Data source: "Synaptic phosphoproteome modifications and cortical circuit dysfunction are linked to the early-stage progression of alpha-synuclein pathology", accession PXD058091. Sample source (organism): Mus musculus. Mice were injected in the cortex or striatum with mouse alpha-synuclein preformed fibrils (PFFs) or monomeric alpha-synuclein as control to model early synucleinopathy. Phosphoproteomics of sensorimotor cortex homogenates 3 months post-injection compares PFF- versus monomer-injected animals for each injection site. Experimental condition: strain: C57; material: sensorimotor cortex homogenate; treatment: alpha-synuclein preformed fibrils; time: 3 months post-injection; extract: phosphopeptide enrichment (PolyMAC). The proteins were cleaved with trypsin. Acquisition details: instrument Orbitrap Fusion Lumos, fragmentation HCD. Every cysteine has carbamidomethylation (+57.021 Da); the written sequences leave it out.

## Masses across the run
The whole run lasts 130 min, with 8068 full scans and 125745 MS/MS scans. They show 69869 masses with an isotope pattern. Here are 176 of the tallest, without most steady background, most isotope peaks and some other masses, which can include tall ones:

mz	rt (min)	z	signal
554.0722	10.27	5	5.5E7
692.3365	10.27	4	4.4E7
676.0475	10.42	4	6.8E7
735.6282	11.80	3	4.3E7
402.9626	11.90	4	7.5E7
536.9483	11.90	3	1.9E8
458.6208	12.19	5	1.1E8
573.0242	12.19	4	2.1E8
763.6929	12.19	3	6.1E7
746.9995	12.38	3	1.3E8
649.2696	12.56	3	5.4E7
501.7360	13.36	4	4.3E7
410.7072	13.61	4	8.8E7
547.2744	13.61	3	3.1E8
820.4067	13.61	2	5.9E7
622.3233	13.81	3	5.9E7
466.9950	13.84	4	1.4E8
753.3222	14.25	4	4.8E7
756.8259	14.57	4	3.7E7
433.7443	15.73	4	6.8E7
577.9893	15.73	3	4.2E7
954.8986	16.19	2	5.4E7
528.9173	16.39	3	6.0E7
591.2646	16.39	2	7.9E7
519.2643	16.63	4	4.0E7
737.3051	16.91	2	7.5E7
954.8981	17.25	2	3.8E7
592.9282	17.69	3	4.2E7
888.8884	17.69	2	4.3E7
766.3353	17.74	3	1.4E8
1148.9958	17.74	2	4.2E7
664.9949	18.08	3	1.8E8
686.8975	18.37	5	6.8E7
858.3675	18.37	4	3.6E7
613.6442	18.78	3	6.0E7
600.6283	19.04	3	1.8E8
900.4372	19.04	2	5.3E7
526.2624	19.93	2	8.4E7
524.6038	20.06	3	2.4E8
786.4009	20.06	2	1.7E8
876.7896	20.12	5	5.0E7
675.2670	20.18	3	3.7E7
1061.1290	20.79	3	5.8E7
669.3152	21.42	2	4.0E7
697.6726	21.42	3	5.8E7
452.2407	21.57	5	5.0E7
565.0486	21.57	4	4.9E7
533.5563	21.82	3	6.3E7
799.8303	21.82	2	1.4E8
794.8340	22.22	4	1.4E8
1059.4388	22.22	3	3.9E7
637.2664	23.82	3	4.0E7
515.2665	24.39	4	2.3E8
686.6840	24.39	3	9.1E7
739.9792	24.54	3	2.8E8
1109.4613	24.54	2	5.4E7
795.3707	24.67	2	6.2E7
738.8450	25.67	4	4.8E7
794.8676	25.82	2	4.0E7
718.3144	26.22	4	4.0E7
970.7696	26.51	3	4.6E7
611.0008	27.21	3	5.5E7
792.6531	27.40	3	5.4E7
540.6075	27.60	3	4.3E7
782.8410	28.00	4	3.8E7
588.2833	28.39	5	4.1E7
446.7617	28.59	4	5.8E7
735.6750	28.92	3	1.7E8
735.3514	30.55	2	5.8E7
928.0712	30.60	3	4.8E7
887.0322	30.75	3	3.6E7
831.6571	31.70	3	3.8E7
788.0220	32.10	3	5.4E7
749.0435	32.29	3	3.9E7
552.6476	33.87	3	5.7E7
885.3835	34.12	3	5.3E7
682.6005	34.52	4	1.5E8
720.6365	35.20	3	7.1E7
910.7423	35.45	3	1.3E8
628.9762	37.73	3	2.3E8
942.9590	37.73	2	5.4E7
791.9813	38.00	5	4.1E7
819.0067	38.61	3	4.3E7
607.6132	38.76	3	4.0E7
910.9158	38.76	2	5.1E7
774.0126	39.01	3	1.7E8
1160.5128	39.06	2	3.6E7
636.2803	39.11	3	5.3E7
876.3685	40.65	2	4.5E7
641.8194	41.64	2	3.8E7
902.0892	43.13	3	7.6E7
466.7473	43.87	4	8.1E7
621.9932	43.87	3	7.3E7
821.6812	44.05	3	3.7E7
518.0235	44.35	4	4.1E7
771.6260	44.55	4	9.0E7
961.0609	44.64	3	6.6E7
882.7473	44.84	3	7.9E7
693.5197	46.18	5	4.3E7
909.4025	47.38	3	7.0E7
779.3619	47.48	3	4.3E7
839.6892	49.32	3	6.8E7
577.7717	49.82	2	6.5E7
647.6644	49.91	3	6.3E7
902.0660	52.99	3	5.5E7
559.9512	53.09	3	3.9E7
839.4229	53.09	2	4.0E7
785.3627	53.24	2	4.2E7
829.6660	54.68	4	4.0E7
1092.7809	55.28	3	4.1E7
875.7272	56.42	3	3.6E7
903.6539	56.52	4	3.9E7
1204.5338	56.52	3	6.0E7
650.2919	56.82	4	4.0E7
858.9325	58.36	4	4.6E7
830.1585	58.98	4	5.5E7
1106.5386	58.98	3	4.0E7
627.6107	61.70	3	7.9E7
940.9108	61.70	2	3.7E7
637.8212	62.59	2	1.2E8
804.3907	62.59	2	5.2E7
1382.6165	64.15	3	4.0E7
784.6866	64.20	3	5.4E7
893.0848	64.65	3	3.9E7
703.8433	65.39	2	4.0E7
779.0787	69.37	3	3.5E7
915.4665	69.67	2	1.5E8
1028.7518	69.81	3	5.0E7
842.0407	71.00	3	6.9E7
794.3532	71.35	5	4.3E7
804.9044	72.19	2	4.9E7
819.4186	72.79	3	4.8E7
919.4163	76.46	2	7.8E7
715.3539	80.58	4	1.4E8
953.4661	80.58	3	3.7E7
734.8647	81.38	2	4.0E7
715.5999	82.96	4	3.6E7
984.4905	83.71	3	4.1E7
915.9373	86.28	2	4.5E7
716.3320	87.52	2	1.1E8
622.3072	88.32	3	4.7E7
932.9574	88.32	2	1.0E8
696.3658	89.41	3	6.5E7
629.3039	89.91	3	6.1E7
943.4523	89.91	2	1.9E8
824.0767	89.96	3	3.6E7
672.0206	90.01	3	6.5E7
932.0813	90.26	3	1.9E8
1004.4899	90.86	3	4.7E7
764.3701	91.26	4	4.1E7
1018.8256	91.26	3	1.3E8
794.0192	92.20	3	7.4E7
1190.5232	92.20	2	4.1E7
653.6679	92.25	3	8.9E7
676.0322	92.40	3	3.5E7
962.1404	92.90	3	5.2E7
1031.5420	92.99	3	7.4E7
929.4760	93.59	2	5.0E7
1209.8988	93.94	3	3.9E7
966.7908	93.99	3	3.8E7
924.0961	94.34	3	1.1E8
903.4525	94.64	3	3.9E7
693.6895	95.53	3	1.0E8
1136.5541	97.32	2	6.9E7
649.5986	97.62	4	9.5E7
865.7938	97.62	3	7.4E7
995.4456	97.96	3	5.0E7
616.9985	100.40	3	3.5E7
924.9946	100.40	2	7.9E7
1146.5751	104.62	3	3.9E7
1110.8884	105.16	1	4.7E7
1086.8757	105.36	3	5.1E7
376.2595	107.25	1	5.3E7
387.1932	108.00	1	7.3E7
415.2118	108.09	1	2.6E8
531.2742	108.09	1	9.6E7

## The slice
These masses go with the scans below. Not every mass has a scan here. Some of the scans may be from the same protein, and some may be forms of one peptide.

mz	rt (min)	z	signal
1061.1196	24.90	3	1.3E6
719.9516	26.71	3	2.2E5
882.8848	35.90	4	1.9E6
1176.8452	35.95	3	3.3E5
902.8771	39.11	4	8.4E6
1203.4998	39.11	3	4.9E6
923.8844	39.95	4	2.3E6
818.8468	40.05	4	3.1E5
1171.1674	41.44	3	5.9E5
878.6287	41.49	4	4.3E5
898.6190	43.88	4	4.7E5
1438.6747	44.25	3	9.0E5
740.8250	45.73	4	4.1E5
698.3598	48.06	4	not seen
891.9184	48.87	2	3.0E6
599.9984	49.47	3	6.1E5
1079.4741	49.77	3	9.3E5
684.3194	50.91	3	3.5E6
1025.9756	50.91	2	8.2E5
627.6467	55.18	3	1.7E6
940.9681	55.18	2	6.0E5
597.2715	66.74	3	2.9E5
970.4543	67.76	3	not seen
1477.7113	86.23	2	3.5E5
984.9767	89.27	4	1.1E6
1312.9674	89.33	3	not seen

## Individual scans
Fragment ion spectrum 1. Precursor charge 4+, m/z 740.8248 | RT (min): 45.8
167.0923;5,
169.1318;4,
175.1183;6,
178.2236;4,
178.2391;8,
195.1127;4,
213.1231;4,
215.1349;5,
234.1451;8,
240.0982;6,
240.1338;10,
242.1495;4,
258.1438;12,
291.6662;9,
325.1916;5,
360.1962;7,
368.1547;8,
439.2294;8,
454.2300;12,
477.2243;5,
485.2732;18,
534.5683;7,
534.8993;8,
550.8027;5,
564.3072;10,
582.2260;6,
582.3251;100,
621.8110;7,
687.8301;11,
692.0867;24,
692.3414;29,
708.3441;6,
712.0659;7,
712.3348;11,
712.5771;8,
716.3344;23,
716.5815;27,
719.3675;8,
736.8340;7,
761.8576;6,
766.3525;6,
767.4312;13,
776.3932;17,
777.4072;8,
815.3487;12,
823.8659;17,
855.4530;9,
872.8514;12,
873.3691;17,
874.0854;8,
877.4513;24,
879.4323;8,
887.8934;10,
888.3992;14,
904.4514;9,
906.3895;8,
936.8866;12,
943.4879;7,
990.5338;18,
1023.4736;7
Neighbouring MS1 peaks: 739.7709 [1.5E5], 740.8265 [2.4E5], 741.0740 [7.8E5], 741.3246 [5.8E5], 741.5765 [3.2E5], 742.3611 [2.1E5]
Leading candidate: KESLS(ph)ESRDLDGS(ph)YDQLTGHPPGPSK
Certainty: very weak, 20%
Alternatives: KESLSES(ph)RDLDGS(ph)YDQLTGHPPGPSK [very weak, 20%]; KES(ph)LSESRDLDGS(ph)YDQLTGHPPGPSK [very weak, 15%]; KESLS(ph)ESRDLDGSY(ph)DQLTGHPPGPSK [very weak, 5%]; something else [weak, 40%]
The peaks do not settle the modification site.
Labelled peaks for the first candidate: y6 at 582.3251; prec-98^4+i at 716.5815; y9 at 877.4513; prec-98^4 at 716.3344; y10 at 990.5338; y5 at 485.2732; b14-98^2 at 815.3487; b16-98^2 at 936.8866; b15-98^2 at 872.8514; b2 at 258.1438; y6-18 at 564.3072; b2-18 at 240.1338; y6^2 at 291.6662; y2 at 234.1451; y9^2 at 439.2294; y7^2 at 360.1962; y11-18^2 at 550.8027; int. QL at 242.1495; int. PP at 195.1127

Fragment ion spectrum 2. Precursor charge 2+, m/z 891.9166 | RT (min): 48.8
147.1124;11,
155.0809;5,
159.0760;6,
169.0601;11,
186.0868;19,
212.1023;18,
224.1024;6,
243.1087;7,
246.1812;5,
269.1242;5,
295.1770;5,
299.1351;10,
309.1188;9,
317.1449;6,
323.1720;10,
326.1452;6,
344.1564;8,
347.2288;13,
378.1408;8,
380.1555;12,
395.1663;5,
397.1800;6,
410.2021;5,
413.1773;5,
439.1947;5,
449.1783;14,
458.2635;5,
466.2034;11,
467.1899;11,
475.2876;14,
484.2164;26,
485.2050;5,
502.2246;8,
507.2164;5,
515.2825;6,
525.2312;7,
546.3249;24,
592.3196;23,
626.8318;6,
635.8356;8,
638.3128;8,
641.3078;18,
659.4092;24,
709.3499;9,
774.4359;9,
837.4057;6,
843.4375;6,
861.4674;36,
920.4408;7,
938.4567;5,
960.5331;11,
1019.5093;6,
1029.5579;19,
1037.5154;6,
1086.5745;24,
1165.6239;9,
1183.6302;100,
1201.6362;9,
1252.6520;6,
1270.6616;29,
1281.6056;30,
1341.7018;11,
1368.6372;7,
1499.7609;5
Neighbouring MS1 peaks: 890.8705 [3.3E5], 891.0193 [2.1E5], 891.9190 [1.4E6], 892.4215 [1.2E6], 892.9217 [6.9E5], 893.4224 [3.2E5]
Leading candidate: GQGTASPGS(ph)VSDLAQTVK
Certainty: very strong, 99%
Alternatives: n/a
Labelled peaks: y12-98 at 1183.6302; y8 at 861.4674; y12 at 1281.6056; y13-98 at 1270.6616; b6-18 at 484.2164; y6 at 659.4092; y5 at 546.3249; y11-98 at 1086.5745; y12-98^2 at 592.3196; y10-98 at 1029.5579; b2 at 186.0868; y12^2 at 641.3078; y4 at 475.2876; y3 at 347.2288; y9 at 960.5331; b2-17 at 169.0601; y14-98 at 1341.7018; y1 at 147.1124; y7 at 774.4359; b4 at 344.1564; y13-98^2 at 635.8356; b6 at 502.2246; b3 at 243.1087; y13 at 1368.6372; b4-18 at 326.1452; b5-18 at 397.1800; y10-98^2 at 515.2825; int. GT at 159.0760; int. GTAS at 317.1449; y2 at 246.1812; y16-98 at 1499.7609; y4-17 at 458.2635; int. PG at 155.0809

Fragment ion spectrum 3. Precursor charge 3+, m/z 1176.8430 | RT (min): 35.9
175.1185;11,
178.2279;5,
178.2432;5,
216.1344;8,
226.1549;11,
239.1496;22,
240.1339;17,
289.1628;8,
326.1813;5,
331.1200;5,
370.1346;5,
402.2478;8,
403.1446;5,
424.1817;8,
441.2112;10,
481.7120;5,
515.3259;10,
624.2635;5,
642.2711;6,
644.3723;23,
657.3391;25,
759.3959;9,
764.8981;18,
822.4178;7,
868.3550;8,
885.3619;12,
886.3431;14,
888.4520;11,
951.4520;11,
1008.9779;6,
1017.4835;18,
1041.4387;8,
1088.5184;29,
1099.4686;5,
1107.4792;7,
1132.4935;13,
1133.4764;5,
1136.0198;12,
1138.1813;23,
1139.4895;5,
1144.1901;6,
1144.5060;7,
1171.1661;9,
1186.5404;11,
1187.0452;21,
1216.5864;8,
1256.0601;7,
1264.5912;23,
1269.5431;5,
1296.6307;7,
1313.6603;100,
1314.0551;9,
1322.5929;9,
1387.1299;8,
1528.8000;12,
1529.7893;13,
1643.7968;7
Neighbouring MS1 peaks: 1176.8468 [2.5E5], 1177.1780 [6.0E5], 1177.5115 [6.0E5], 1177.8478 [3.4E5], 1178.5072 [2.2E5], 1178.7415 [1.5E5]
Leading candidate: QKSDAEEDGVTGS(ph)QDEEDSKPKAEEDEILNR
Certainty: strong, 90%
Alternatives: QKSDAEEDGVT(ph)GSQDEEDSKPKAEEDEILNR [very weak, 5%]
The peaks do not settle the modification site.
Labelled peaks for the first candidate: y11 at 1313.6603; y9 at 1088.5184; y11^2 at 657.3391; y5 at 644.3723; y23-98^2 at 1264.5912; b2-18 at 239.1496; y21-98^2+i at 1187.0452; y13^2 at 764.8981; y8 at 1017.4835; b2-17 at 240.1339; b8-17 at 886.3431; y13 at 1528.8000; y20-98^2 at 1136.0198; b8-18 at 885.3619; int. KP at 226.1549; y16^2 at 951.4520; y1 at 175.1185; y7 at 888.4520; y21-98^2 at 1186.5404; y4 at 515.3259; b4-18 at 441.2112; prec-17^3 at 1171.1661; y6 at 759.3959; y2 at 289.1628; y3 at 402.2478; int. KS at 216.1344; b10-18 at 1041.4387; y14^2 at 822.4178; y11-17 at 1296.6307; y14 at 1643.7968; b6-17 at 642.2711; prec-98^3 at 1144.1901; y17^2 at 1008.9779; int. SDAE at 403.1446; b3-18 at 326.1813

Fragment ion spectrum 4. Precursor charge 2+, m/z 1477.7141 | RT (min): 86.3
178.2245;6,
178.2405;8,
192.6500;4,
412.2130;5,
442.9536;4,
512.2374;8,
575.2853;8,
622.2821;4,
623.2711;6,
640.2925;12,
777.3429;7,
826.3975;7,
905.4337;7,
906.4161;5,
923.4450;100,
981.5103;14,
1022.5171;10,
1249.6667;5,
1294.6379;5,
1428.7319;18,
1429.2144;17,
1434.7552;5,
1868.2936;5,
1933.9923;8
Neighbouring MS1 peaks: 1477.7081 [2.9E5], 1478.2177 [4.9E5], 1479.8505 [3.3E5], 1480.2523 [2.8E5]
Leading candidate: VQVDGSIGRS(ph)PTDEIANLVPSVQYSDK
Certainty: moderate, 80%
Alternatives: VQVDGS(ph)IGRSPTDEIANLVPSVQYSDK [very weak, 10%]; something else [very weak, 10%]
The peaks do not settle the modification site.
Labelled peaks for the first candidate: y8 at 923.4450; prec-98^2 at 1428.7319; b10-98 at 981.5103; y5 at 640.2925; y9 at 1022.5171; b19-98 at 1933.9923; int. PSVQY at 575.2853; y4 at 512.2374; y8-18 at 905.4337; y7 at 826.3975; y5-17 at 623.2711; y11 at 1249.6667; b13-98 at 1294.6379; y8-17 at 906.4161; y5-18 at 622.2821

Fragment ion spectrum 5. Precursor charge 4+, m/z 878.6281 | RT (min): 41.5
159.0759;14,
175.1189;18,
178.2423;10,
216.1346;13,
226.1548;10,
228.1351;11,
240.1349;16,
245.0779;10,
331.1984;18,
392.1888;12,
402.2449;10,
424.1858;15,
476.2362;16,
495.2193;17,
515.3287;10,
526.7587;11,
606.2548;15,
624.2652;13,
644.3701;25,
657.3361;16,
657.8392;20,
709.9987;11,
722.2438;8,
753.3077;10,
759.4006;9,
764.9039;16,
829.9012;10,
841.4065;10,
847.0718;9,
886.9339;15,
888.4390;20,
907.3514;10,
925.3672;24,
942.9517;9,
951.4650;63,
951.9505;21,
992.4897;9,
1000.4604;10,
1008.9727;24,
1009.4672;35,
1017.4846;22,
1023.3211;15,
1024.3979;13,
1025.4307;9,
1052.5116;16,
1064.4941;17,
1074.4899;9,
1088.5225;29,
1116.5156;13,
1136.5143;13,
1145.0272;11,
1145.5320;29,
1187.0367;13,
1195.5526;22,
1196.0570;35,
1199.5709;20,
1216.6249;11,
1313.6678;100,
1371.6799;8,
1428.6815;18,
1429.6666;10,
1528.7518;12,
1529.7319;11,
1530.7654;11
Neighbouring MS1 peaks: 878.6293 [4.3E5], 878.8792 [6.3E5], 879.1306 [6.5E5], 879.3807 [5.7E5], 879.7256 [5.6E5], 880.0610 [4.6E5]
Compared with scan 3, the neutral mass is about 17.02 Da lighter. Recurring here: that scan's y7, y8, y9, y11, y11^2, y13^2, y16^2 and y17^2.
Leading candidate: (pyro)-QKS(ph)DAEEDGVTGSQDEEDSKPKAEEDEILNR
Certainty: very strong, 99%
Alternatives: n/a
Labelled peaks: y11 at 1313.6678; y16^2 at 951.4650; y21^2+i at 1196.0570; y17^2+i at 1009.4672; y20^2+i at 1145.5320; y9 at 1088.5225; y5 at 644.3701; y17^2 at 1008.9727; b9-98 at 925.3672; y8 at 1017.4846; y21^2 at 1195.5526; y11^2+i at 657.8392; y7 at 888.4390; y1 at 175.1189; y18-17^2 at 1064.4941; b5-98 at 495.2193; y11^2 at 657.3361; b2 at 240.1349; y13^2 at 764.9039; b4-98 at 424.1858; b9 at 1023.3211; y15^2 at 886.9339; int. TG at 159.0759; y19^2 at 1116.5156; int. SK at 216.1346; y20-17^2 at 1136.5143; b6-98 at 624.2652; y21-17^2 at 1187.0367; y10 at 1216.6249; y20^2 at 1145.0272; int. LN at 228.1351; y8-17 at 1000.4604; int. ED at 245.0779; y4 at 515.3287; int. KP at 226.1548; y3 at 402.2449; b7-98 at 753.3077; y6 at 759.4006; y16-17^2 at 942.9517; b6 at 722.2438

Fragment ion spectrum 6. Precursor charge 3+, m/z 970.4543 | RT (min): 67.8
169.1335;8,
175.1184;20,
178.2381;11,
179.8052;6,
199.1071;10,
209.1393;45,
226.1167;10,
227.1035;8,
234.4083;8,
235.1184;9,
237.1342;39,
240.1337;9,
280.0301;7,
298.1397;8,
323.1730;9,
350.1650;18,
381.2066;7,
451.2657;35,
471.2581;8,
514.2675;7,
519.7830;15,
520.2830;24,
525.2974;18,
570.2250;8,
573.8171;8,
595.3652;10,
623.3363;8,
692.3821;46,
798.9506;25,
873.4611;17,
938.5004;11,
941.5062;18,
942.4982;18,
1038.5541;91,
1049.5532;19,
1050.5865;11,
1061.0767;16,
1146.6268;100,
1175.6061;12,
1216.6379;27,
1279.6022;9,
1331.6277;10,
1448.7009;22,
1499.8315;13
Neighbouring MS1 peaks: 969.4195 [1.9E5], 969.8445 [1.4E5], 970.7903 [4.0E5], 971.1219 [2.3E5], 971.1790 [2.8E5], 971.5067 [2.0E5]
Leading candidate: STPMNPANT(ph)IRKMHSGNSVSQRPYR
Certainty: very weak, 30%
Alternatives: something else [moderate, 70%]
Labelled peaks: y1 at 175.1184

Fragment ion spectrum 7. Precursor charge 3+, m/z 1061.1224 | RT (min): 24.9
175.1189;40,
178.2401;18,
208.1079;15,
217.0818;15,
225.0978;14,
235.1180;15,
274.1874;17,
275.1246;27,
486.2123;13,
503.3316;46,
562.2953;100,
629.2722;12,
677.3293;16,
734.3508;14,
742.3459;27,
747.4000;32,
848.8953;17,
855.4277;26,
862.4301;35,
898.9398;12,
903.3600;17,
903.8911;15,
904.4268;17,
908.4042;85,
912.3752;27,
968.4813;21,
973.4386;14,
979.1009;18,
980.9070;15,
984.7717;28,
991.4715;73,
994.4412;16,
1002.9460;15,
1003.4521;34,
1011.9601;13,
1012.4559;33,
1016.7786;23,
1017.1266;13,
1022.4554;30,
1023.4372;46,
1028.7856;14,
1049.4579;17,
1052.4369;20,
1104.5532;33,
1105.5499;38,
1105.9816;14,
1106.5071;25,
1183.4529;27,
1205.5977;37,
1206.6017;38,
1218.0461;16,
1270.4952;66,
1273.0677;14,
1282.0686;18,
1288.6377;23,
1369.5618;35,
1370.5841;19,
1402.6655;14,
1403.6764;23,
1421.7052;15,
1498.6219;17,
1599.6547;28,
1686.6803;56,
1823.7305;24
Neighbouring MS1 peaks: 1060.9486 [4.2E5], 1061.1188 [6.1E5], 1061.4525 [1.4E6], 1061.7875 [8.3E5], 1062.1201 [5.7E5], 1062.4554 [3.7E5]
Leading candidate: (ac)-ASS(ph)PHQQLLHHHSTEVSCDSSGDSNSVR
Certainty: moderate, 75%
Alternatives: (ac)-AS(ph)SPHQQLLHHHSTEVSCDSSGDSNSVR [very weak, 25%]
The peaks do not settle the modification site.
Labelled peaks for the first candidate: y5 at 562.2953; y9 at 908.4042; y12 at 1270.4952; y16 at 1686.6803; y10 at 1023.4372; y1 at 175.1189; y13 at 1369.5618; y15 at 1599.6547; y11 at 1183.4529; y17^2 at 912.3752; int. HH at 275.1246; y17 at 1823.7305; y23-17^2 at 1282.0686; y2 at 274.1874; y14 at 1498.6219; y17-18^2 at 903.3600; y6 at 677.3293; y22-17^2 at 1218.0461; y18^2 at 980.9070; int. PH at 235.1180; y7 at 734.3508; y20^2 at 1105.9816; int. HS at 225.0978; b8^2 at 486.2123

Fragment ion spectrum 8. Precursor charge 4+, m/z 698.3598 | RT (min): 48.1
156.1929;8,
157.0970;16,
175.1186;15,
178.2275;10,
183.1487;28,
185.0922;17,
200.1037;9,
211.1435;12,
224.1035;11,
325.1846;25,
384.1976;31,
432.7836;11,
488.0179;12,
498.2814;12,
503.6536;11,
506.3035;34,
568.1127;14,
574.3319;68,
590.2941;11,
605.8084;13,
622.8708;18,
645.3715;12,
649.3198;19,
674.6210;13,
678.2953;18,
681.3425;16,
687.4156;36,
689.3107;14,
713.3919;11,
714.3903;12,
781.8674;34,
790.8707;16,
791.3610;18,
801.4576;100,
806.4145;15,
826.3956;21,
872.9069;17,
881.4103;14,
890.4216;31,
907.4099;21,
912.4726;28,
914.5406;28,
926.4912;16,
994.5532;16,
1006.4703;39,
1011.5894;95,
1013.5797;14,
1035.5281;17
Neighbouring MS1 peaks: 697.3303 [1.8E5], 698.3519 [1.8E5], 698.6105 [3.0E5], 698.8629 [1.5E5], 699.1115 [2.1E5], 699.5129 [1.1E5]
Leading candidate: RGTS(ph)PVTQVKDETTAQPLNLSSRPK
Certainty: moderate, 75%
Alternatives: RGT(ph)SPVTQVKDETTAQPLNLSSRPK [very weak, 15%]
The peaks do not settle the modification site.
Labelled peaks for the first candidate: y7 at 801.4576; y9 at 1011.5894; y5 at 574.3319; b9 at 1006.4703; y6 at 687.4156; b14-18^2 at 781.8674; y9^2 at 506.3035; b16^2 at 890.4216; b4-98 at 384.1976; int. PL-28 at 183.1487; y8 at 914.5406; int. PLN at 325.1846; b8 at 907.4099; b15^2 at 826.3956; b6 at 678.2953; y9-17 at 994.5532; b14^2 at 790.8707; b16-18^2 at 881.4103; int. PL at 211.1435; int. AQ at 200.1037

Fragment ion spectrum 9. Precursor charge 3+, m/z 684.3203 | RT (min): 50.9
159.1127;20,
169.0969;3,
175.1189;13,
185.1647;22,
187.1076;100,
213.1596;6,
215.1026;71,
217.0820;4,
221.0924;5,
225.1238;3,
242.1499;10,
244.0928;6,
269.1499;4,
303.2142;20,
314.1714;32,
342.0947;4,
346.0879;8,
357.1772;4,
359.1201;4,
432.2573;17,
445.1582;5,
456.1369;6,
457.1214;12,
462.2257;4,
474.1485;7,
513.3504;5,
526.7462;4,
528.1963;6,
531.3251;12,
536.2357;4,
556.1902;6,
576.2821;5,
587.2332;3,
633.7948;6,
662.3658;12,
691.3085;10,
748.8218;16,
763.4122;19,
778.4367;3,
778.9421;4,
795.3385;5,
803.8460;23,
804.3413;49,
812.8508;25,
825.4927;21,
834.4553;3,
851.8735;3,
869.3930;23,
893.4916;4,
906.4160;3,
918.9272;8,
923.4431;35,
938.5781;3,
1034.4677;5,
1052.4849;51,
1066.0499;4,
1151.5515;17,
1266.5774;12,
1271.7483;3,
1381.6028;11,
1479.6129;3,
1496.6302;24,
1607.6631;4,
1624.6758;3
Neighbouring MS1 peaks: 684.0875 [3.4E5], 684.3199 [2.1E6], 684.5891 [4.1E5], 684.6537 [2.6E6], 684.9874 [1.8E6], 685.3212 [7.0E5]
Leading candidate: DVVIQDDDVECTMVEKR
Certainty: very strong, 99%
Alternatives: n/a
Labelled peaks: a2 at 187.1076; b2 at 215.1026; y8 at 1052.4849; y13-17^2 at 804.3413; y7 at 923.4431; b3 at 314.1714; y13^2 at 812.8508; y12 at 1496.6302; y13-18^2 at 803.8460; y14^2 at 869.3930; int. VI-28 at 185.1647; y2 at 303.2142; y6 at 763.4122; y9 at 1151.5515; y3 at 432.2573; y12^2 at 748.8218; y1 at 175.1189; y4 at 531.3251; y5 at 662.3658; y10 at 1266.5774; y11 at 1381.6028; y11^2 at 691.3085; int. IQ at 242.1499; int. DDD at 346.0879; y15^2 at 918.9272; int. QDDD at 474.1485; int. QD at 244.0928; int. VI at 213.1596; y10^2 at 633.7948; y8-18 at 1034.4677; y9^2 at 576.2821; int. DDDV at 445.1582; int. IQD at 357.1772; y8^2 at 526.7462; y13-17 at 1607.6631; int. QDD at 359.1201; y7^2 at 462.2257; y12-17 at 1479.6129; y7-17 at 906.4160

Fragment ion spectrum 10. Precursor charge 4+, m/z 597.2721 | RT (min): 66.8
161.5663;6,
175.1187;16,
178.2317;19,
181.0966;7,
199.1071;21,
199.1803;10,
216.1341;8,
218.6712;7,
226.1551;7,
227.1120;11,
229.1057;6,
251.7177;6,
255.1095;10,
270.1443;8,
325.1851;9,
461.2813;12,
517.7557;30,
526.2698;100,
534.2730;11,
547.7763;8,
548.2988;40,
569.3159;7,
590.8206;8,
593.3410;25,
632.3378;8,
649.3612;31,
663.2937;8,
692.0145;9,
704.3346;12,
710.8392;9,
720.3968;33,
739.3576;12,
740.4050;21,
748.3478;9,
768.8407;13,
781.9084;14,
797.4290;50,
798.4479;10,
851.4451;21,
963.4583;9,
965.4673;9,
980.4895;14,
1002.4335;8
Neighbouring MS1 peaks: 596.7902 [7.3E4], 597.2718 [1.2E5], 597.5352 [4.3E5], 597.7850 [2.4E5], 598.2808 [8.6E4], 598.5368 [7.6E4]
Leading candidate: no confident match

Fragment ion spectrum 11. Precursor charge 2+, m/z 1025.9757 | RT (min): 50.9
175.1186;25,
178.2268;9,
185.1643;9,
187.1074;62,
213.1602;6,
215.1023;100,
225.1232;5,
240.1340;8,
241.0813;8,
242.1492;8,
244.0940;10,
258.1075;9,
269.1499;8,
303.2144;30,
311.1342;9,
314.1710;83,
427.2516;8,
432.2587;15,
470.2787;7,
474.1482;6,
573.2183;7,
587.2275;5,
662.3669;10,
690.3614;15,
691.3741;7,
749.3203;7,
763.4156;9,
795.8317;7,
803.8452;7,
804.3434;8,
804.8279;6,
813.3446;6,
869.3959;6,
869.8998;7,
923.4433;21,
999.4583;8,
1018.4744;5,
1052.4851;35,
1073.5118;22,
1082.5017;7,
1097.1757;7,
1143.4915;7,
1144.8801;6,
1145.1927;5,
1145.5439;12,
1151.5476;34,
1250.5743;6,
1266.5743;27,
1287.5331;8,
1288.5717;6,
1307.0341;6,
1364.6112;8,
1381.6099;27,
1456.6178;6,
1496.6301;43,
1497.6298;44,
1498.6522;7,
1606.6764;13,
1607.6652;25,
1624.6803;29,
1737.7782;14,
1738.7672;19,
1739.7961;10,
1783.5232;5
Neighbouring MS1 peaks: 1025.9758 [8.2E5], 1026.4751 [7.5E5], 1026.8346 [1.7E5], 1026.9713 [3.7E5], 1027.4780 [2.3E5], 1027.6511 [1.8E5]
Same neutral mass as scan 9, in a different charge state and at about the same time. The peaks in common include scan 9's y6, y7, y8, y9, y10, y11, y12 and y14^2.
Leading candidate: DVVIQDDDVECTMVEKR
Certainty: very strong, 99%
Alternatives: n/a
Labelled peaks: b2 at 215.1023; b3 at 314.1710; a2 at 187.1074; y12+i at 1497.6298; y12 at 1496.6301; y8 at 1052.4851; y9 at 1151.5476; y2 at 303.2144; y13 at 1624.6803; y10 at 1266.5743; y11 at 1381.6099; y13-17 at 1607.6652; y1 at 175.1186; y7 at 923.4433; y14+i at 1738.7672; y3 at 432.2587; y14 at 1737.7782; y13-18 at 1606.6764; int. QD at 244.0940; y5 at 662.3669; int. VI-28 at 185.1643; y6 at 763.4156; b9 at 999.4583; y13-17^2 at 804.3434; int. IQ at 242.1492; b4 at 427.2516; y13-18^2 at 803.8452; y14^2+i at 869.8998; int. QDDD at 474.1482; int. VI at 213.1602; y14^2 at 869.3959

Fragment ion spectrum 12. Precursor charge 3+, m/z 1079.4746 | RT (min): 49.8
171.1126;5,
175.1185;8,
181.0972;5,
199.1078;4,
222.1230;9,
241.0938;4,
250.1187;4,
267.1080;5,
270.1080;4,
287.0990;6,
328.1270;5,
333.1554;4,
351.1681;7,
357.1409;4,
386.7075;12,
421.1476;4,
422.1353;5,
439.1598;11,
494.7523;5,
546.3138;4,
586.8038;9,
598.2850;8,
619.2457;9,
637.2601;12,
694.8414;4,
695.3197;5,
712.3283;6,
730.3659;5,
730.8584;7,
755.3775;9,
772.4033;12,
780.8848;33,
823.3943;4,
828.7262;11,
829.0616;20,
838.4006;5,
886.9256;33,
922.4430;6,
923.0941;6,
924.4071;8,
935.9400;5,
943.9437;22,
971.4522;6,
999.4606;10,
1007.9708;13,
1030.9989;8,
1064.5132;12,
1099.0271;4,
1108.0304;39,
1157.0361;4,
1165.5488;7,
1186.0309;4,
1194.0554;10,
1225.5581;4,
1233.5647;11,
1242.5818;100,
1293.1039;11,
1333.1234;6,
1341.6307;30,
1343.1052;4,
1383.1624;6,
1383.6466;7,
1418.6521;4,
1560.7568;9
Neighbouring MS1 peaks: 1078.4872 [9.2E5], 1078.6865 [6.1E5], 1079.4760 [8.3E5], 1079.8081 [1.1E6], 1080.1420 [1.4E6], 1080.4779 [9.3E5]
Leading candidate: GDGGST(ph)PTPGDSLQNPDTASEALSEPESQRR
Certainty: moderate, 75%
Alternatives: GDGGS(ph)TPTPGDSLQNPDTASEALSEPESQRR [very weak, 20%]
The peaks do not settle the modification site.
Labelled peaks for the first candidate: y23^2 at 1242.5818; y20^2 at 1108.0304; y14^2 at 780.8848; y16^2 at 886.9256; y25^2 at 1341.6307; y17^2 at 943.9437; y18^2 at 1007.9708; y19^2 at 1064.5132; y6^2 at 386.7075; y6 at 772.4033; y24^2 at 1293.1039; y23-18^2 at 1233.5647; y22^2 at 1194.0554; y18-17^2 at 999.4606; y14 at 1560.7568; y6-17 at 755.3775; y10^2 at 586.8038; int. PGDSLQ at 598.2850; y1 at 175.1185; y21^2 at 1165.5488; y8-17 at 971.4522; b4 at 287.0990; y26-98^2 at 1383.1624; y25-17^2 at 1333.1234; y13^2 at 730.3659; y15^2 at 838.4006; int. PT-18 at 181.0972; int. PT-28 at 171.1126; int. PGD at 270.1080; int. PT at 199.1078; y12^2 at 694.8414; int. PGDS at 357.1409; y4 at 546.3138; y20-18^2 at 1099.0271; y21-17^2 at 1157.0361

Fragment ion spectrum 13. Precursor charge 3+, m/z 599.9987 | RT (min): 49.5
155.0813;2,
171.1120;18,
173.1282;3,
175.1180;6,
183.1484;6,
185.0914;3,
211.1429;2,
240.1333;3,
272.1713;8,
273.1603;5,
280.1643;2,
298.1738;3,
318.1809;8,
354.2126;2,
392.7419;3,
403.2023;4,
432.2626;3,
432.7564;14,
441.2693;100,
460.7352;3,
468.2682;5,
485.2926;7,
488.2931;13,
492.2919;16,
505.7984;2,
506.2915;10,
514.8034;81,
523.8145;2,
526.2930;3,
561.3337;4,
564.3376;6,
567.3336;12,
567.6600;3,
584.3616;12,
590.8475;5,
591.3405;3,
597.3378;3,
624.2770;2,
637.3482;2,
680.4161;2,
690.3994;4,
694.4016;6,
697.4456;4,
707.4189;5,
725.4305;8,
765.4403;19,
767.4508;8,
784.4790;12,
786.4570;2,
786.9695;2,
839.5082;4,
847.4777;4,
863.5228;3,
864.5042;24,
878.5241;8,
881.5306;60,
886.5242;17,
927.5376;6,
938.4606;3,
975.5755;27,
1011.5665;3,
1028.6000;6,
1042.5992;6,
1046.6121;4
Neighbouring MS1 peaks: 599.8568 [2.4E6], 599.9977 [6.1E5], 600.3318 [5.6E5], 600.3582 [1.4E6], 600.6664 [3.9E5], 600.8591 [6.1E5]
Leading candidate: KS(ph)SIQKAPIAFRPFK
Certainty: moderate, 75%
Alternatives: KSS(ph)IQKAPIAFRPFK [very weak, 25%]
The peaks do not settle the modification site.
Labelled peaks for the first candidate: y8 at 975.5755; y6 at 765.4403; y8^2 at 488.2931; prec-98^3 at 567.3336; b7-98 at 725.4305; y7 at 878.5241; y5 at 694.4016; b7-18^2 at 403.2023; y9 at 1046.6121; b5-98 at 526.2930; b8^2 at 460.7352; b5 at 624.2770; y14-98^2 at 786.4570; y9^2 at 523.8145

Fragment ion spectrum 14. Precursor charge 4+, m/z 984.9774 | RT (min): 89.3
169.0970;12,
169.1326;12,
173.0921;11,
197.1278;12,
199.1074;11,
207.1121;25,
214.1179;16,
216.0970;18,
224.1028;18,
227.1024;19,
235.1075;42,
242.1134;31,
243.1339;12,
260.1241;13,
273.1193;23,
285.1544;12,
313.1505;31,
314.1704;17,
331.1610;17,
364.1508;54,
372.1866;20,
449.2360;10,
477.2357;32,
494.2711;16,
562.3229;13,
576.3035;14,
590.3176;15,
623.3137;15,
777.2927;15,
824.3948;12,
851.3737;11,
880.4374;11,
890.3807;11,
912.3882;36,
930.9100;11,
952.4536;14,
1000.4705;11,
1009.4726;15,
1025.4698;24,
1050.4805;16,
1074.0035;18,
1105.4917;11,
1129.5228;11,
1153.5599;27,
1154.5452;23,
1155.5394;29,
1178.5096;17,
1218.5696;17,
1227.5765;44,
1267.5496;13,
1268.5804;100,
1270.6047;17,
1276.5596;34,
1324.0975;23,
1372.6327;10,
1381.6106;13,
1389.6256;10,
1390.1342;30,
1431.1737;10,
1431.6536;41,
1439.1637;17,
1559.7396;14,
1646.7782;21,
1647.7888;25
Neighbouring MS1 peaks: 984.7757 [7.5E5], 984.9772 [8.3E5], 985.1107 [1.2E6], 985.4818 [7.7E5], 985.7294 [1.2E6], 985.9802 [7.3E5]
Leading candidate: YAELLVSQGVVNQPEYEEEISKYDKICEEAFTR
Certainty: very strong, 99%
Alternatives: n/a
Labelled peaks: y10 at 1268.5804; b3 at 364.1508; b2 at 235.1075; y11 at 1431.6536; y7 at 912.3882; b4 at 477.2357; y22^2+i at 1390.1342; y18^2 at 1155.5394; y9 at 1153.5599; a2 at 207.1121; y13+i at 1647.7888; y8 at 1025.4698; int. SQG at 273.1193; y21-17^2 at 1324.0975; y13 at 1646.7782; int. VSQG at 372.1866; int. PE at 227.1024; y17^2 at 1074.0035; int. SQ at 216.0970; int. AEL at 314.1704; y23^2 at 1439.1637; int. VN at 214.1179; y4 at 494.2711; b5 at 590.3176; int. PEYEEE at 777.2927; y16^2 at 1009.4726; y5 at 623.3137; y12 at 1559.7396; a5 at 562.3229; int. QGV at 285.1544; int. EL at 243.1339; y14^2 at 880.4374; int. PE-28 at 199.1074; y16-18^2 at 1000.4705; y22^2 at 1389.6256; a4 at 449.2360

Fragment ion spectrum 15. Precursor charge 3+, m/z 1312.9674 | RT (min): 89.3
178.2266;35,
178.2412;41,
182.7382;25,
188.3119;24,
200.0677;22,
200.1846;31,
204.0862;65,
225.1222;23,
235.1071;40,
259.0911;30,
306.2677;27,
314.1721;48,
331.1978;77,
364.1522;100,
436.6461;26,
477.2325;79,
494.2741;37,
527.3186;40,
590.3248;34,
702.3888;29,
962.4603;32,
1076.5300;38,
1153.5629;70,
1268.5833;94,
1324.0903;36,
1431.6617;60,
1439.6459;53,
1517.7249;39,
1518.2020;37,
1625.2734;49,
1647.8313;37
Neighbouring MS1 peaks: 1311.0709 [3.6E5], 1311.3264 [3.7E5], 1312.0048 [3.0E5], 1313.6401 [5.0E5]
Same neutral mass as scan 14, at another charge and at about the same time. Recurring here: that scan's b2, b3, b4, b5, y4, y9, y10 and y11.
Leading candidate: YAELLVSQGVVNQPEYEEEISKYDKICEEAFTR
Certainty: strong, 90%
Alternatives: n/a
Labelled peaks: b3 at 364.1522; y10 at 1268.5833; b4 at 477.2325; y9 at 1153.5629; y11 at 1431.6617; int. AEL at 314.1721; b2 at 235.1071; y4 at 494.2741; y21-17^2 at 1324.0903; b5 at 590.3248

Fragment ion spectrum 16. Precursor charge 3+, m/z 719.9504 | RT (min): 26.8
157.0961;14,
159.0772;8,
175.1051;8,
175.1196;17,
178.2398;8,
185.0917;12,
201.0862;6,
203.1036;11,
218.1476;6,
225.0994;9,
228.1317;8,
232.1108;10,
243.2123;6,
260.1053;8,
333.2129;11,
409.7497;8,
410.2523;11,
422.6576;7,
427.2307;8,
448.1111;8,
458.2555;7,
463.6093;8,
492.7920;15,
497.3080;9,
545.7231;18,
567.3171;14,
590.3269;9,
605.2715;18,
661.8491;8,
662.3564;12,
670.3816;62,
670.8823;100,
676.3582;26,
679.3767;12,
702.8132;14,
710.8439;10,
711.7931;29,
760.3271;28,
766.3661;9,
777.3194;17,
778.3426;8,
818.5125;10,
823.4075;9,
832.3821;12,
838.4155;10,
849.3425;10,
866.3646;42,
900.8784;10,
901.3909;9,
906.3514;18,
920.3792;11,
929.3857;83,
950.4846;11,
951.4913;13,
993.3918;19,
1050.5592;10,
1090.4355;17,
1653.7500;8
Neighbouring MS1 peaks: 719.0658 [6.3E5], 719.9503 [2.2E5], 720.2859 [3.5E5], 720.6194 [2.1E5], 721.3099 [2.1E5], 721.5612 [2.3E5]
Leading candidate: TTGS(ph)PDDRSAPSEGDEWDR
Certainty: very strong, 99%
Alternatives: n/a
Labelled peaks: y17-98^2 at 929.3857; y15^2 at 866.3646; y13^2 at 760.3271; y8 at 993.3918; y4 at 605.2715; y7 at 906.3514; y9^2 at 545.7231; y6 at 777.3194; y1 at 175.1196; y9 at 1090.4355; y12^2 at 702.8132; b2-18 at 185.0917; b2 at 203.1036; y16-98^2 at 900.8784; a2 at 175.1051

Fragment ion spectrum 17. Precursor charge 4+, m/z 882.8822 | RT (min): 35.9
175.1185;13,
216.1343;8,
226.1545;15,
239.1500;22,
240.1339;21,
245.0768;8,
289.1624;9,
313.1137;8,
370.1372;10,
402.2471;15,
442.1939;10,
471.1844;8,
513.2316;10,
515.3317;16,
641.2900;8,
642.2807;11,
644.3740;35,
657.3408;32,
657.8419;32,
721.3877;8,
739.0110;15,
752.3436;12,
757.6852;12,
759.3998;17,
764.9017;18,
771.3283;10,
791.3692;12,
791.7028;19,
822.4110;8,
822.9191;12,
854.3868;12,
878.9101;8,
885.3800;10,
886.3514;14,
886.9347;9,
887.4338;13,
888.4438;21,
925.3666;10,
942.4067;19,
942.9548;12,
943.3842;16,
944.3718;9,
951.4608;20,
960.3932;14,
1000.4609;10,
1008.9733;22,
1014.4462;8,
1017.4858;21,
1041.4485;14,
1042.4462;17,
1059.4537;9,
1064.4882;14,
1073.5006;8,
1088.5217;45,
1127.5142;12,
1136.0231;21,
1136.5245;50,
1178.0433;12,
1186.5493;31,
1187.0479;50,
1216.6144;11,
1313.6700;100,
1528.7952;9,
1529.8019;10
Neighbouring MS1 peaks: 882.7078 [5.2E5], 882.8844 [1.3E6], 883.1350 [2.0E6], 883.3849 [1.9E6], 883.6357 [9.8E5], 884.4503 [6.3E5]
The same neutral mass as scan 3, at another charge and at about the same time. The peaks in common include that scan's y9, y11, y11^2, y13, y13^2, y14^2, y16^2 and y17^2.
Leading candidate: QKSDAEEDGVTGS(ph)QDEEDSKPKAEEDEILNR
Certainty: strong, 95%
Alternatives: n/a
Labelled peaks: y11 at 1313.6700; y20-98^2+i at 1136.5245; y21-98^2+i at 1187.0479; y9 at 1088.5217; y5 at 644.3740; y11^2+i at 657.8419; y11^2 at 657.3408; y21-98^2 at 1186.5493; b2-18 at 239.1500; y17^2 at 1008.9733; y8 at 1017.4858; y7 at 888.4438; y20-98^2 at 1136.0231; b2-17 at 240.1339; y16^2 at 951.4608; y13^2 at 764.9017; b10-17 at 1042.4462; y6 at 759.3998; y4 at 515.3317; y3 at 402.2471; int. KP at 226.1545; b8-17 at 886.3514; b9 at 960.3932; y18-17^2 at 1064.4882; b10-18 at 1041.4485; y15^2+i at 887.4338; y1 at 175.1185; y14^2+i at 822.9191; y16-17^2 at 942.9548; b6-17 at 642.2807; y10 at 1216.6144; y13+i at 1529.8019; y8-17 at 1000.4609; b4-17 at 442.1939; b5-17 at 513.2316; y19^3 at 771.3283; b10 at 1059.4537; y13 at 1528.7952; y15^2 at 886.9347; y2 at 289.1624; int. ED at 245.0768; y14^2 at 822.4110; y12^2 at 721.3877; b6-18 at 641.2900; int. KS at 216.1343

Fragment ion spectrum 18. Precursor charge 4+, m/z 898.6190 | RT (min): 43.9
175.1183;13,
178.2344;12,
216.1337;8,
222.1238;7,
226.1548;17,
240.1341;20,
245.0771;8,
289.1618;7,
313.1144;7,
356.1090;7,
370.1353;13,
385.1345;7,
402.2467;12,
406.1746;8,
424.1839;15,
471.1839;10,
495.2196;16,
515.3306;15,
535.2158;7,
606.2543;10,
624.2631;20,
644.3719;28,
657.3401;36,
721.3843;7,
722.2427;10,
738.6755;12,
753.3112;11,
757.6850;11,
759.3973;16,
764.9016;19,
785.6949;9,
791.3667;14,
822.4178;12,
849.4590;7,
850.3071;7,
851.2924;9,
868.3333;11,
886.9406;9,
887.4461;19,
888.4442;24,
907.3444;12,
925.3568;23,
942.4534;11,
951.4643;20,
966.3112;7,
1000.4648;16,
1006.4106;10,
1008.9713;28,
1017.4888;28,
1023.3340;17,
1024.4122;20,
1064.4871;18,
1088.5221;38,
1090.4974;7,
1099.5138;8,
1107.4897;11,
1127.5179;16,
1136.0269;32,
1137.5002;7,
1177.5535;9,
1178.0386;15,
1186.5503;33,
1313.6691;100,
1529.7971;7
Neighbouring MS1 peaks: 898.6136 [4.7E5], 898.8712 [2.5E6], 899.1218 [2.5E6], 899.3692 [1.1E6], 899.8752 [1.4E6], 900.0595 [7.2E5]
Against scan 5, the neutral mass is about 79.96 Da heavier. The peaks in common include scan 5's y8, y9, y11, y11^2, y13^2, y15^2, y16^2 and y17^2.
Leading candidate: (pyro)-QKS(ph)DAEEDGVTGS(ph)QDEEDSKPKAEEDEILNR
Certainty: strong, 90%
Alternatives: (pyro)-QKS(ph)DAEEDGVT(ph)GSQDEEDSKPKAEEDEILNR [very weak, 10%]
The peaks do not settle the modification site.
Labelled peaks for the first candidate: y11 at 1313.6691; y9 at 1088.5221; y11^2 at 657.3401; y21-98^2 at 1186.5503; y20-98^2 at 1136.0269; y17^2 at 1008.9713; y8 at 1017.4888; y5 at 644.3719; y7 at 888.4442; b9-98 at 925.3568; b2 at 240.1341; b10-98 at 1024.4122; y16^2 at 951.4643; b6-98 at 624.2631; y15^2+i at 887.4461; y13^2 at 764.9016; y18-17^2 at 1064.4871; int. KP at 226.1548; b9 at 1023.3340; y6 at 759.3973; b5-98 at 495.2196; y8-17 at 1000.4648; b4-98 at 424.1839; y4 at 515.3306; y1 at 175.1183; y14^2 at 822.4178; y3 at 402.2467; y16-18^2 at 942.4534; b7-98 at 753.3112; b8-98 at 868.3333; b6 at 722.2427; y15^2 at 886.9406; b7 at 851.2924; int. ED at 245.0771; int. SK at 216.1337; y2 at 289.1618; b8 at 966.3112; y12^2 at 721.3843; b2-18 at 222.1238

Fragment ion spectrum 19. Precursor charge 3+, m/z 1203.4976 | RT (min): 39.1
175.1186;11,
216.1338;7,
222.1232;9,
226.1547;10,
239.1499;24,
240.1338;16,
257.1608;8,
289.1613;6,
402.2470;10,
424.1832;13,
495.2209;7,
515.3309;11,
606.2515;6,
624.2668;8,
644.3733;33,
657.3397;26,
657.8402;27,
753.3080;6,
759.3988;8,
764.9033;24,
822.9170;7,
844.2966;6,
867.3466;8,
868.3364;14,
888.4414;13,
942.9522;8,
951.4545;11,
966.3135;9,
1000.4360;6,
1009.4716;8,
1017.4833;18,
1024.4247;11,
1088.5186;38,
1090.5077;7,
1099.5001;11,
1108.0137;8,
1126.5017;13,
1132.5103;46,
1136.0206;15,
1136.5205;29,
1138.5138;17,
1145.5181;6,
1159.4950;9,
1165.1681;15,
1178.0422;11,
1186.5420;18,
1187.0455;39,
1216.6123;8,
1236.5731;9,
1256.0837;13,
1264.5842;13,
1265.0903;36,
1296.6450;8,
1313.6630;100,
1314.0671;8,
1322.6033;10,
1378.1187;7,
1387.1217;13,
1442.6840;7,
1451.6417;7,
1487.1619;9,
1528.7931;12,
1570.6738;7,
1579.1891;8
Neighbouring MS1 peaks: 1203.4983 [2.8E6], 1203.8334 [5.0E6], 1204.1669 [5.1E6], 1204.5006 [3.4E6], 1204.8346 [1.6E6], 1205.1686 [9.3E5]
Against scan 3, this peptide measures about 79.96 Da heavier. The peaks in common include scan 3's y7, y8, y9, y11, y11^2, y13, y13^2 and y16^2.
Leading candidate: QKS(ph)DAEEDGVTGS(ph)QDEEDSKPKAEEDEILNR
Certainty: strong, 95%
Alternatives: n/a
Labelled peaks: y11 at 1313.6630; y21-98^2+i at 1187.0455; y9 at 1088.5186; y23-98^2+i at 1265.0903; y5 at 644.3733; y20-98^2+i at 1136.5205; y11^2+i at 657.8402; y11^2 at 657.3397; b2-18 at 239.1499; y13^2 at 764.9033; y21-98^2 at 1186.5420; y8 at 1017.4833; b2-17 at 240.1338; y20-98^2 at 1136.0206; y7 at 888.4414; y23-98^2 at 1264.5842; y13 at 1528.7931; y4 at 515.3309; y1 at 175.1186; y16^2 at 951.4545; y3 at 402.2470; int. KP at 226.1547; b8-17 at 966.3135; y11-17 at 1296.6450; y10 at 1216.6123; y16-17^2 at 942.9522; y6 at 759.3988; b2 at 257.1608; int. SK at 216.1338; y2 at 289.1613

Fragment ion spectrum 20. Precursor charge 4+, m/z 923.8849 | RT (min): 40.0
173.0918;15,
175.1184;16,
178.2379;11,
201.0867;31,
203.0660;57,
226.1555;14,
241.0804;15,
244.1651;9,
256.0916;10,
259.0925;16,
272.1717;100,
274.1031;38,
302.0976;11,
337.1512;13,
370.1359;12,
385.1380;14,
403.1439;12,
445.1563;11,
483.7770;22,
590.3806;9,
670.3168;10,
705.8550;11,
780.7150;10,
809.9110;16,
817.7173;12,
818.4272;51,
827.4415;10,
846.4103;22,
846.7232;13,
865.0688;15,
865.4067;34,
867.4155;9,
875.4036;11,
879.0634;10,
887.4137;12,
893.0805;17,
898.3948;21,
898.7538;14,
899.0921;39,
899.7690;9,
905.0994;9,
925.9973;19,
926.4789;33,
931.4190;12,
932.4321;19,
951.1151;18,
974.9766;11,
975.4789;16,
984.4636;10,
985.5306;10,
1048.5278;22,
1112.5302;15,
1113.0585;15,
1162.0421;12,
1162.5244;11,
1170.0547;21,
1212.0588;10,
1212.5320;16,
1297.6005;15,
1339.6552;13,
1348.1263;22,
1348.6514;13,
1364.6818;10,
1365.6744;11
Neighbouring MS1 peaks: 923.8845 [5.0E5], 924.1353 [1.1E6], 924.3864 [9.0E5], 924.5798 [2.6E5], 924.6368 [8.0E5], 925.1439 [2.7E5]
Leading candidate: SDAEEDGVTGS(ph)QDEEDSKPKAEEDEILNRS(ph)PR
Certainty: weak, 50%
Alternatives: SDAEEDGVT(ph)GSQDEEDSKPKAEEDEILNRS(ph)PR [weak, 40%]
The peaks do not settle the modification site.
Labelled peaks for the first candidate: y2 at 272.1717; b2 at 203.0660; y14-98^2 at 818.4272; b3 at 274.1031; y8-98^2 at 483.7770; y20-98^2 at 1170.0547; y16-98^2 at 925.9973; y16^2+i at 975.4789; y1 at 175.1184; b4-18 at 385.1380; y11-98 at 1339.6552; b4 at 403.1439; int. EDG at 302.0976; y9-17 at 1162.5244; y12-98^2 at 705.8550; y16^2 at 974.9766; int. DAEE at 445.1563; b3-18 at 256.0916; y14^2 at 867.4155

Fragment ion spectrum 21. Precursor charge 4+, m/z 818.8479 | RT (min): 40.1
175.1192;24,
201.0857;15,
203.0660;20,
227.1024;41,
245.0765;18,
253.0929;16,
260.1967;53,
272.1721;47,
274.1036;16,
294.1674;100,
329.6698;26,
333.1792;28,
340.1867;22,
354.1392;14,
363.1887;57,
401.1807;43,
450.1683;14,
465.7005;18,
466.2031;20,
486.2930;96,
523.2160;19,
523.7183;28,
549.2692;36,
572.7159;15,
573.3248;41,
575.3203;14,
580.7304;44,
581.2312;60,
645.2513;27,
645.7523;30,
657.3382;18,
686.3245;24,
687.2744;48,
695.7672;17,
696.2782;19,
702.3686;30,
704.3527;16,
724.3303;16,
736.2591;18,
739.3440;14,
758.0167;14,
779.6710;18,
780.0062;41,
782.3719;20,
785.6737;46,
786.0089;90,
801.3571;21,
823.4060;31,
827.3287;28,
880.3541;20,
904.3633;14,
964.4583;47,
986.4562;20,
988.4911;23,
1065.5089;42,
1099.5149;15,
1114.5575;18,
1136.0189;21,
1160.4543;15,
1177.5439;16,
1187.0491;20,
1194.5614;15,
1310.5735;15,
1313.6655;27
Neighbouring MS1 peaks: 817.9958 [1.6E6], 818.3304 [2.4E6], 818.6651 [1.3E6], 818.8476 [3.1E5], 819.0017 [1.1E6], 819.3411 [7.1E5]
Leading candidate: SDAEEDGVTGS(ph)QDEEDSKPKAEEDEILNR
Certainty: very weak, 30%
Alternatives: SDAEEDGVTGSQDEEDS(ph)KPKAEEDEILNR [very weak, 25%]; something else [weak, 45%]
The peaks do not settle the modification site.
Labelled peaks for the first candidate: y11 at 1313.6655; y1 at 175.1192; y20-98^2 at 1136.0189; b2 at 203.0660; y11^2 at 657.3382; b3 at 274.1036

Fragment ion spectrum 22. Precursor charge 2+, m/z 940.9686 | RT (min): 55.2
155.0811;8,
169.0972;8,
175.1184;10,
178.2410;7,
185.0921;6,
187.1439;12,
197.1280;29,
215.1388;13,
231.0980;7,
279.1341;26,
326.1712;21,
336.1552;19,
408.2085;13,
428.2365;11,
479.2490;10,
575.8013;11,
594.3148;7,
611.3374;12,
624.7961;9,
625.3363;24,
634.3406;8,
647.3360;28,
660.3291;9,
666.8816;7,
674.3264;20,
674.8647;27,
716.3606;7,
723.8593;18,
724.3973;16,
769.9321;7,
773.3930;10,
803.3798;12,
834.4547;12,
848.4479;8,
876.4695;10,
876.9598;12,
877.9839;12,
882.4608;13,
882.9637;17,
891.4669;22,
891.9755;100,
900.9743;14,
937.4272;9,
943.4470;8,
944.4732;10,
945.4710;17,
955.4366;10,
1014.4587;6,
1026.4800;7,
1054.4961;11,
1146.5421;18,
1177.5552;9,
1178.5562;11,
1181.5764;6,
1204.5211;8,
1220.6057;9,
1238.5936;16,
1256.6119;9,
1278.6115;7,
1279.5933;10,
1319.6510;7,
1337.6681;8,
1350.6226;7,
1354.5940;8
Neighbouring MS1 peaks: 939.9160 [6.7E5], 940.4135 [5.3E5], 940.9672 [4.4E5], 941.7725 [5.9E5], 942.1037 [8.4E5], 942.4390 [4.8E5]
Leading candidate: DRRPS(ph)KEVEAVVVGPY
Certainty: very strong, 99%
Alternatives: n/a
Labelled peaks: prec-98^2 at 891.9755; b12-98^2 at 674.8647; y2 at 279.1341; b11-98^2 at 625.3363; b11^2 at 674.3264; y3 at 336.1552; b12^2 at 723.8593; b10-98^2 at 575.8013; b3 at 428.2365; b13^2 at 773.3930; b10^2 at 624.7961; b5-98 at 594.3148

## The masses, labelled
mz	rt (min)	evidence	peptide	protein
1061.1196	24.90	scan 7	(ac)-ASS(ph)PHQQLLHHHSTEVSCDSSGDSNSVR (site uncertain)	Adcy9
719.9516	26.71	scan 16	TTGS(ph)PDDRSAPSEGDEWDR	Ccm2
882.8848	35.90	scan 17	QKSDAEEDGVTGS(ph)QDEEDSKPKAEEDEILNR	Canx
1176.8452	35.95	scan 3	QKSDAEEDGVTGS(ph)QDEEDSKPKAEEDEILNR (site uncertain)	Canx
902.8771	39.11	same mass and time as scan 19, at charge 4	QKS(ph)DAEEDGVTGS(ph)QDEEDSKPKAEEDEILNR	Canx
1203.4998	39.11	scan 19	QKS(ph)DAEEDGVTGS(ph)QDEEDSKPKAEEDEILNR	Canx
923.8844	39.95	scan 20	SDAEEDGVTGS(ph)QDEEDSKPKAEEDEILNRS(ph)PR (site uncertain)	Canx
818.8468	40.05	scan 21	SDAEEDGVTGS(ph)QDEEDSKPKAEEDEILNR (only a guess)	Canx, if the peptide is right
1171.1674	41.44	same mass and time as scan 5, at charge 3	(pyro)-QKS(ph)DAEEDGVTGSQDEEDSKPKAEEDEILNR	Canx
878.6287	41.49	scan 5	(pyro)-QKS(ph)DAEEDGVTGSQDEEDSKPKAEEDEILNR	Canx
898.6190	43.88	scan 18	(pyro)-QKS(ph)DAEEDGVTGS(ph)QDEEDSKPKAEEDEILNR (site uncertain)	Canx
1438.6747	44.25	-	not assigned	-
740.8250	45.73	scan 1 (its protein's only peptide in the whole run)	KESLS(ph)ESRDLDGS(ph)YDQLTGHPPGPSK (only a guess)	Kcnip2, if the peptide is right (rests on one peptide)
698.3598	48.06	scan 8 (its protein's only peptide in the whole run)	RGTS(ph)PVTQVKDETTAQPLNLSSRPK (site uncertain)	Sox6 (rests on one peptide)
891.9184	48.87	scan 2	GQGTASPGS(ph)VSDLAQTVK	Adcy9
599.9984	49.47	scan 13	KS(ph)SIQKAPIAFRPFK (site uncertain)	Adcy9
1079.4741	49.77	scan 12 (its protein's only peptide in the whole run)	GDGGST(ph)PTPGDSLQNPDTASEALSEPESQRR (site uncertain)	Miga2 (rests on one peptide)
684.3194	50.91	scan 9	DVVIQDDDVECTMVEKR	Prkcb (or a close relative)
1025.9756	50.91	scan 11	DVVIQDDDVECTMVEKR	Prkcb (or a close relative)
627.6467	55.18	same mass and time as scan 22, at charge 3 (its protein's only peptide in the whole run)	DRRPS(ph)KEVEAVVVGPY	Rprm (rests on one peptide)
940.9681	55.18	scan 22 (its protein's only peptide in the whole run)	DRRPS(ph)KEVEAVVVGPY	Rprm (rests on one peptide)
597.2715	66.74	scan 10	not assigned	-
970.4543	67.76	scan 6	STPMNPANT(ph)IRKMHSGNSVSQRPYR (only a guess)	-
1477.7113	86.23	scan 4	VQVDGSIGRS(ph)PTDEIANLVPSVQYSDK (site uncertain)	Adcy9
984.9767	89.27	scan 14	YAELLVSQGVVNQPEYEEEISKYDKICEEAFTR	Ogdh
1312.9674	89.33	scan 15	YAELLVSQGVVNQPEYEEEISKYDKICEEAFTR	Ogdh

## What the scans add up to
- Scans 2, 4, 7 and 13: 4 peptides of Adenylate cyclase type 9 (Adcy9, P51830). These scans cover residues 2-29, 372-386, 605-622 and 1264-1290 of its 1353 residues.
- Scans 3, 5, 17, 18, 19 and 20: 2 peptides of Calnexin (Canx, P35564). These scans cover residues 551-584 of its 591 residues. Scan 21 may belong here too.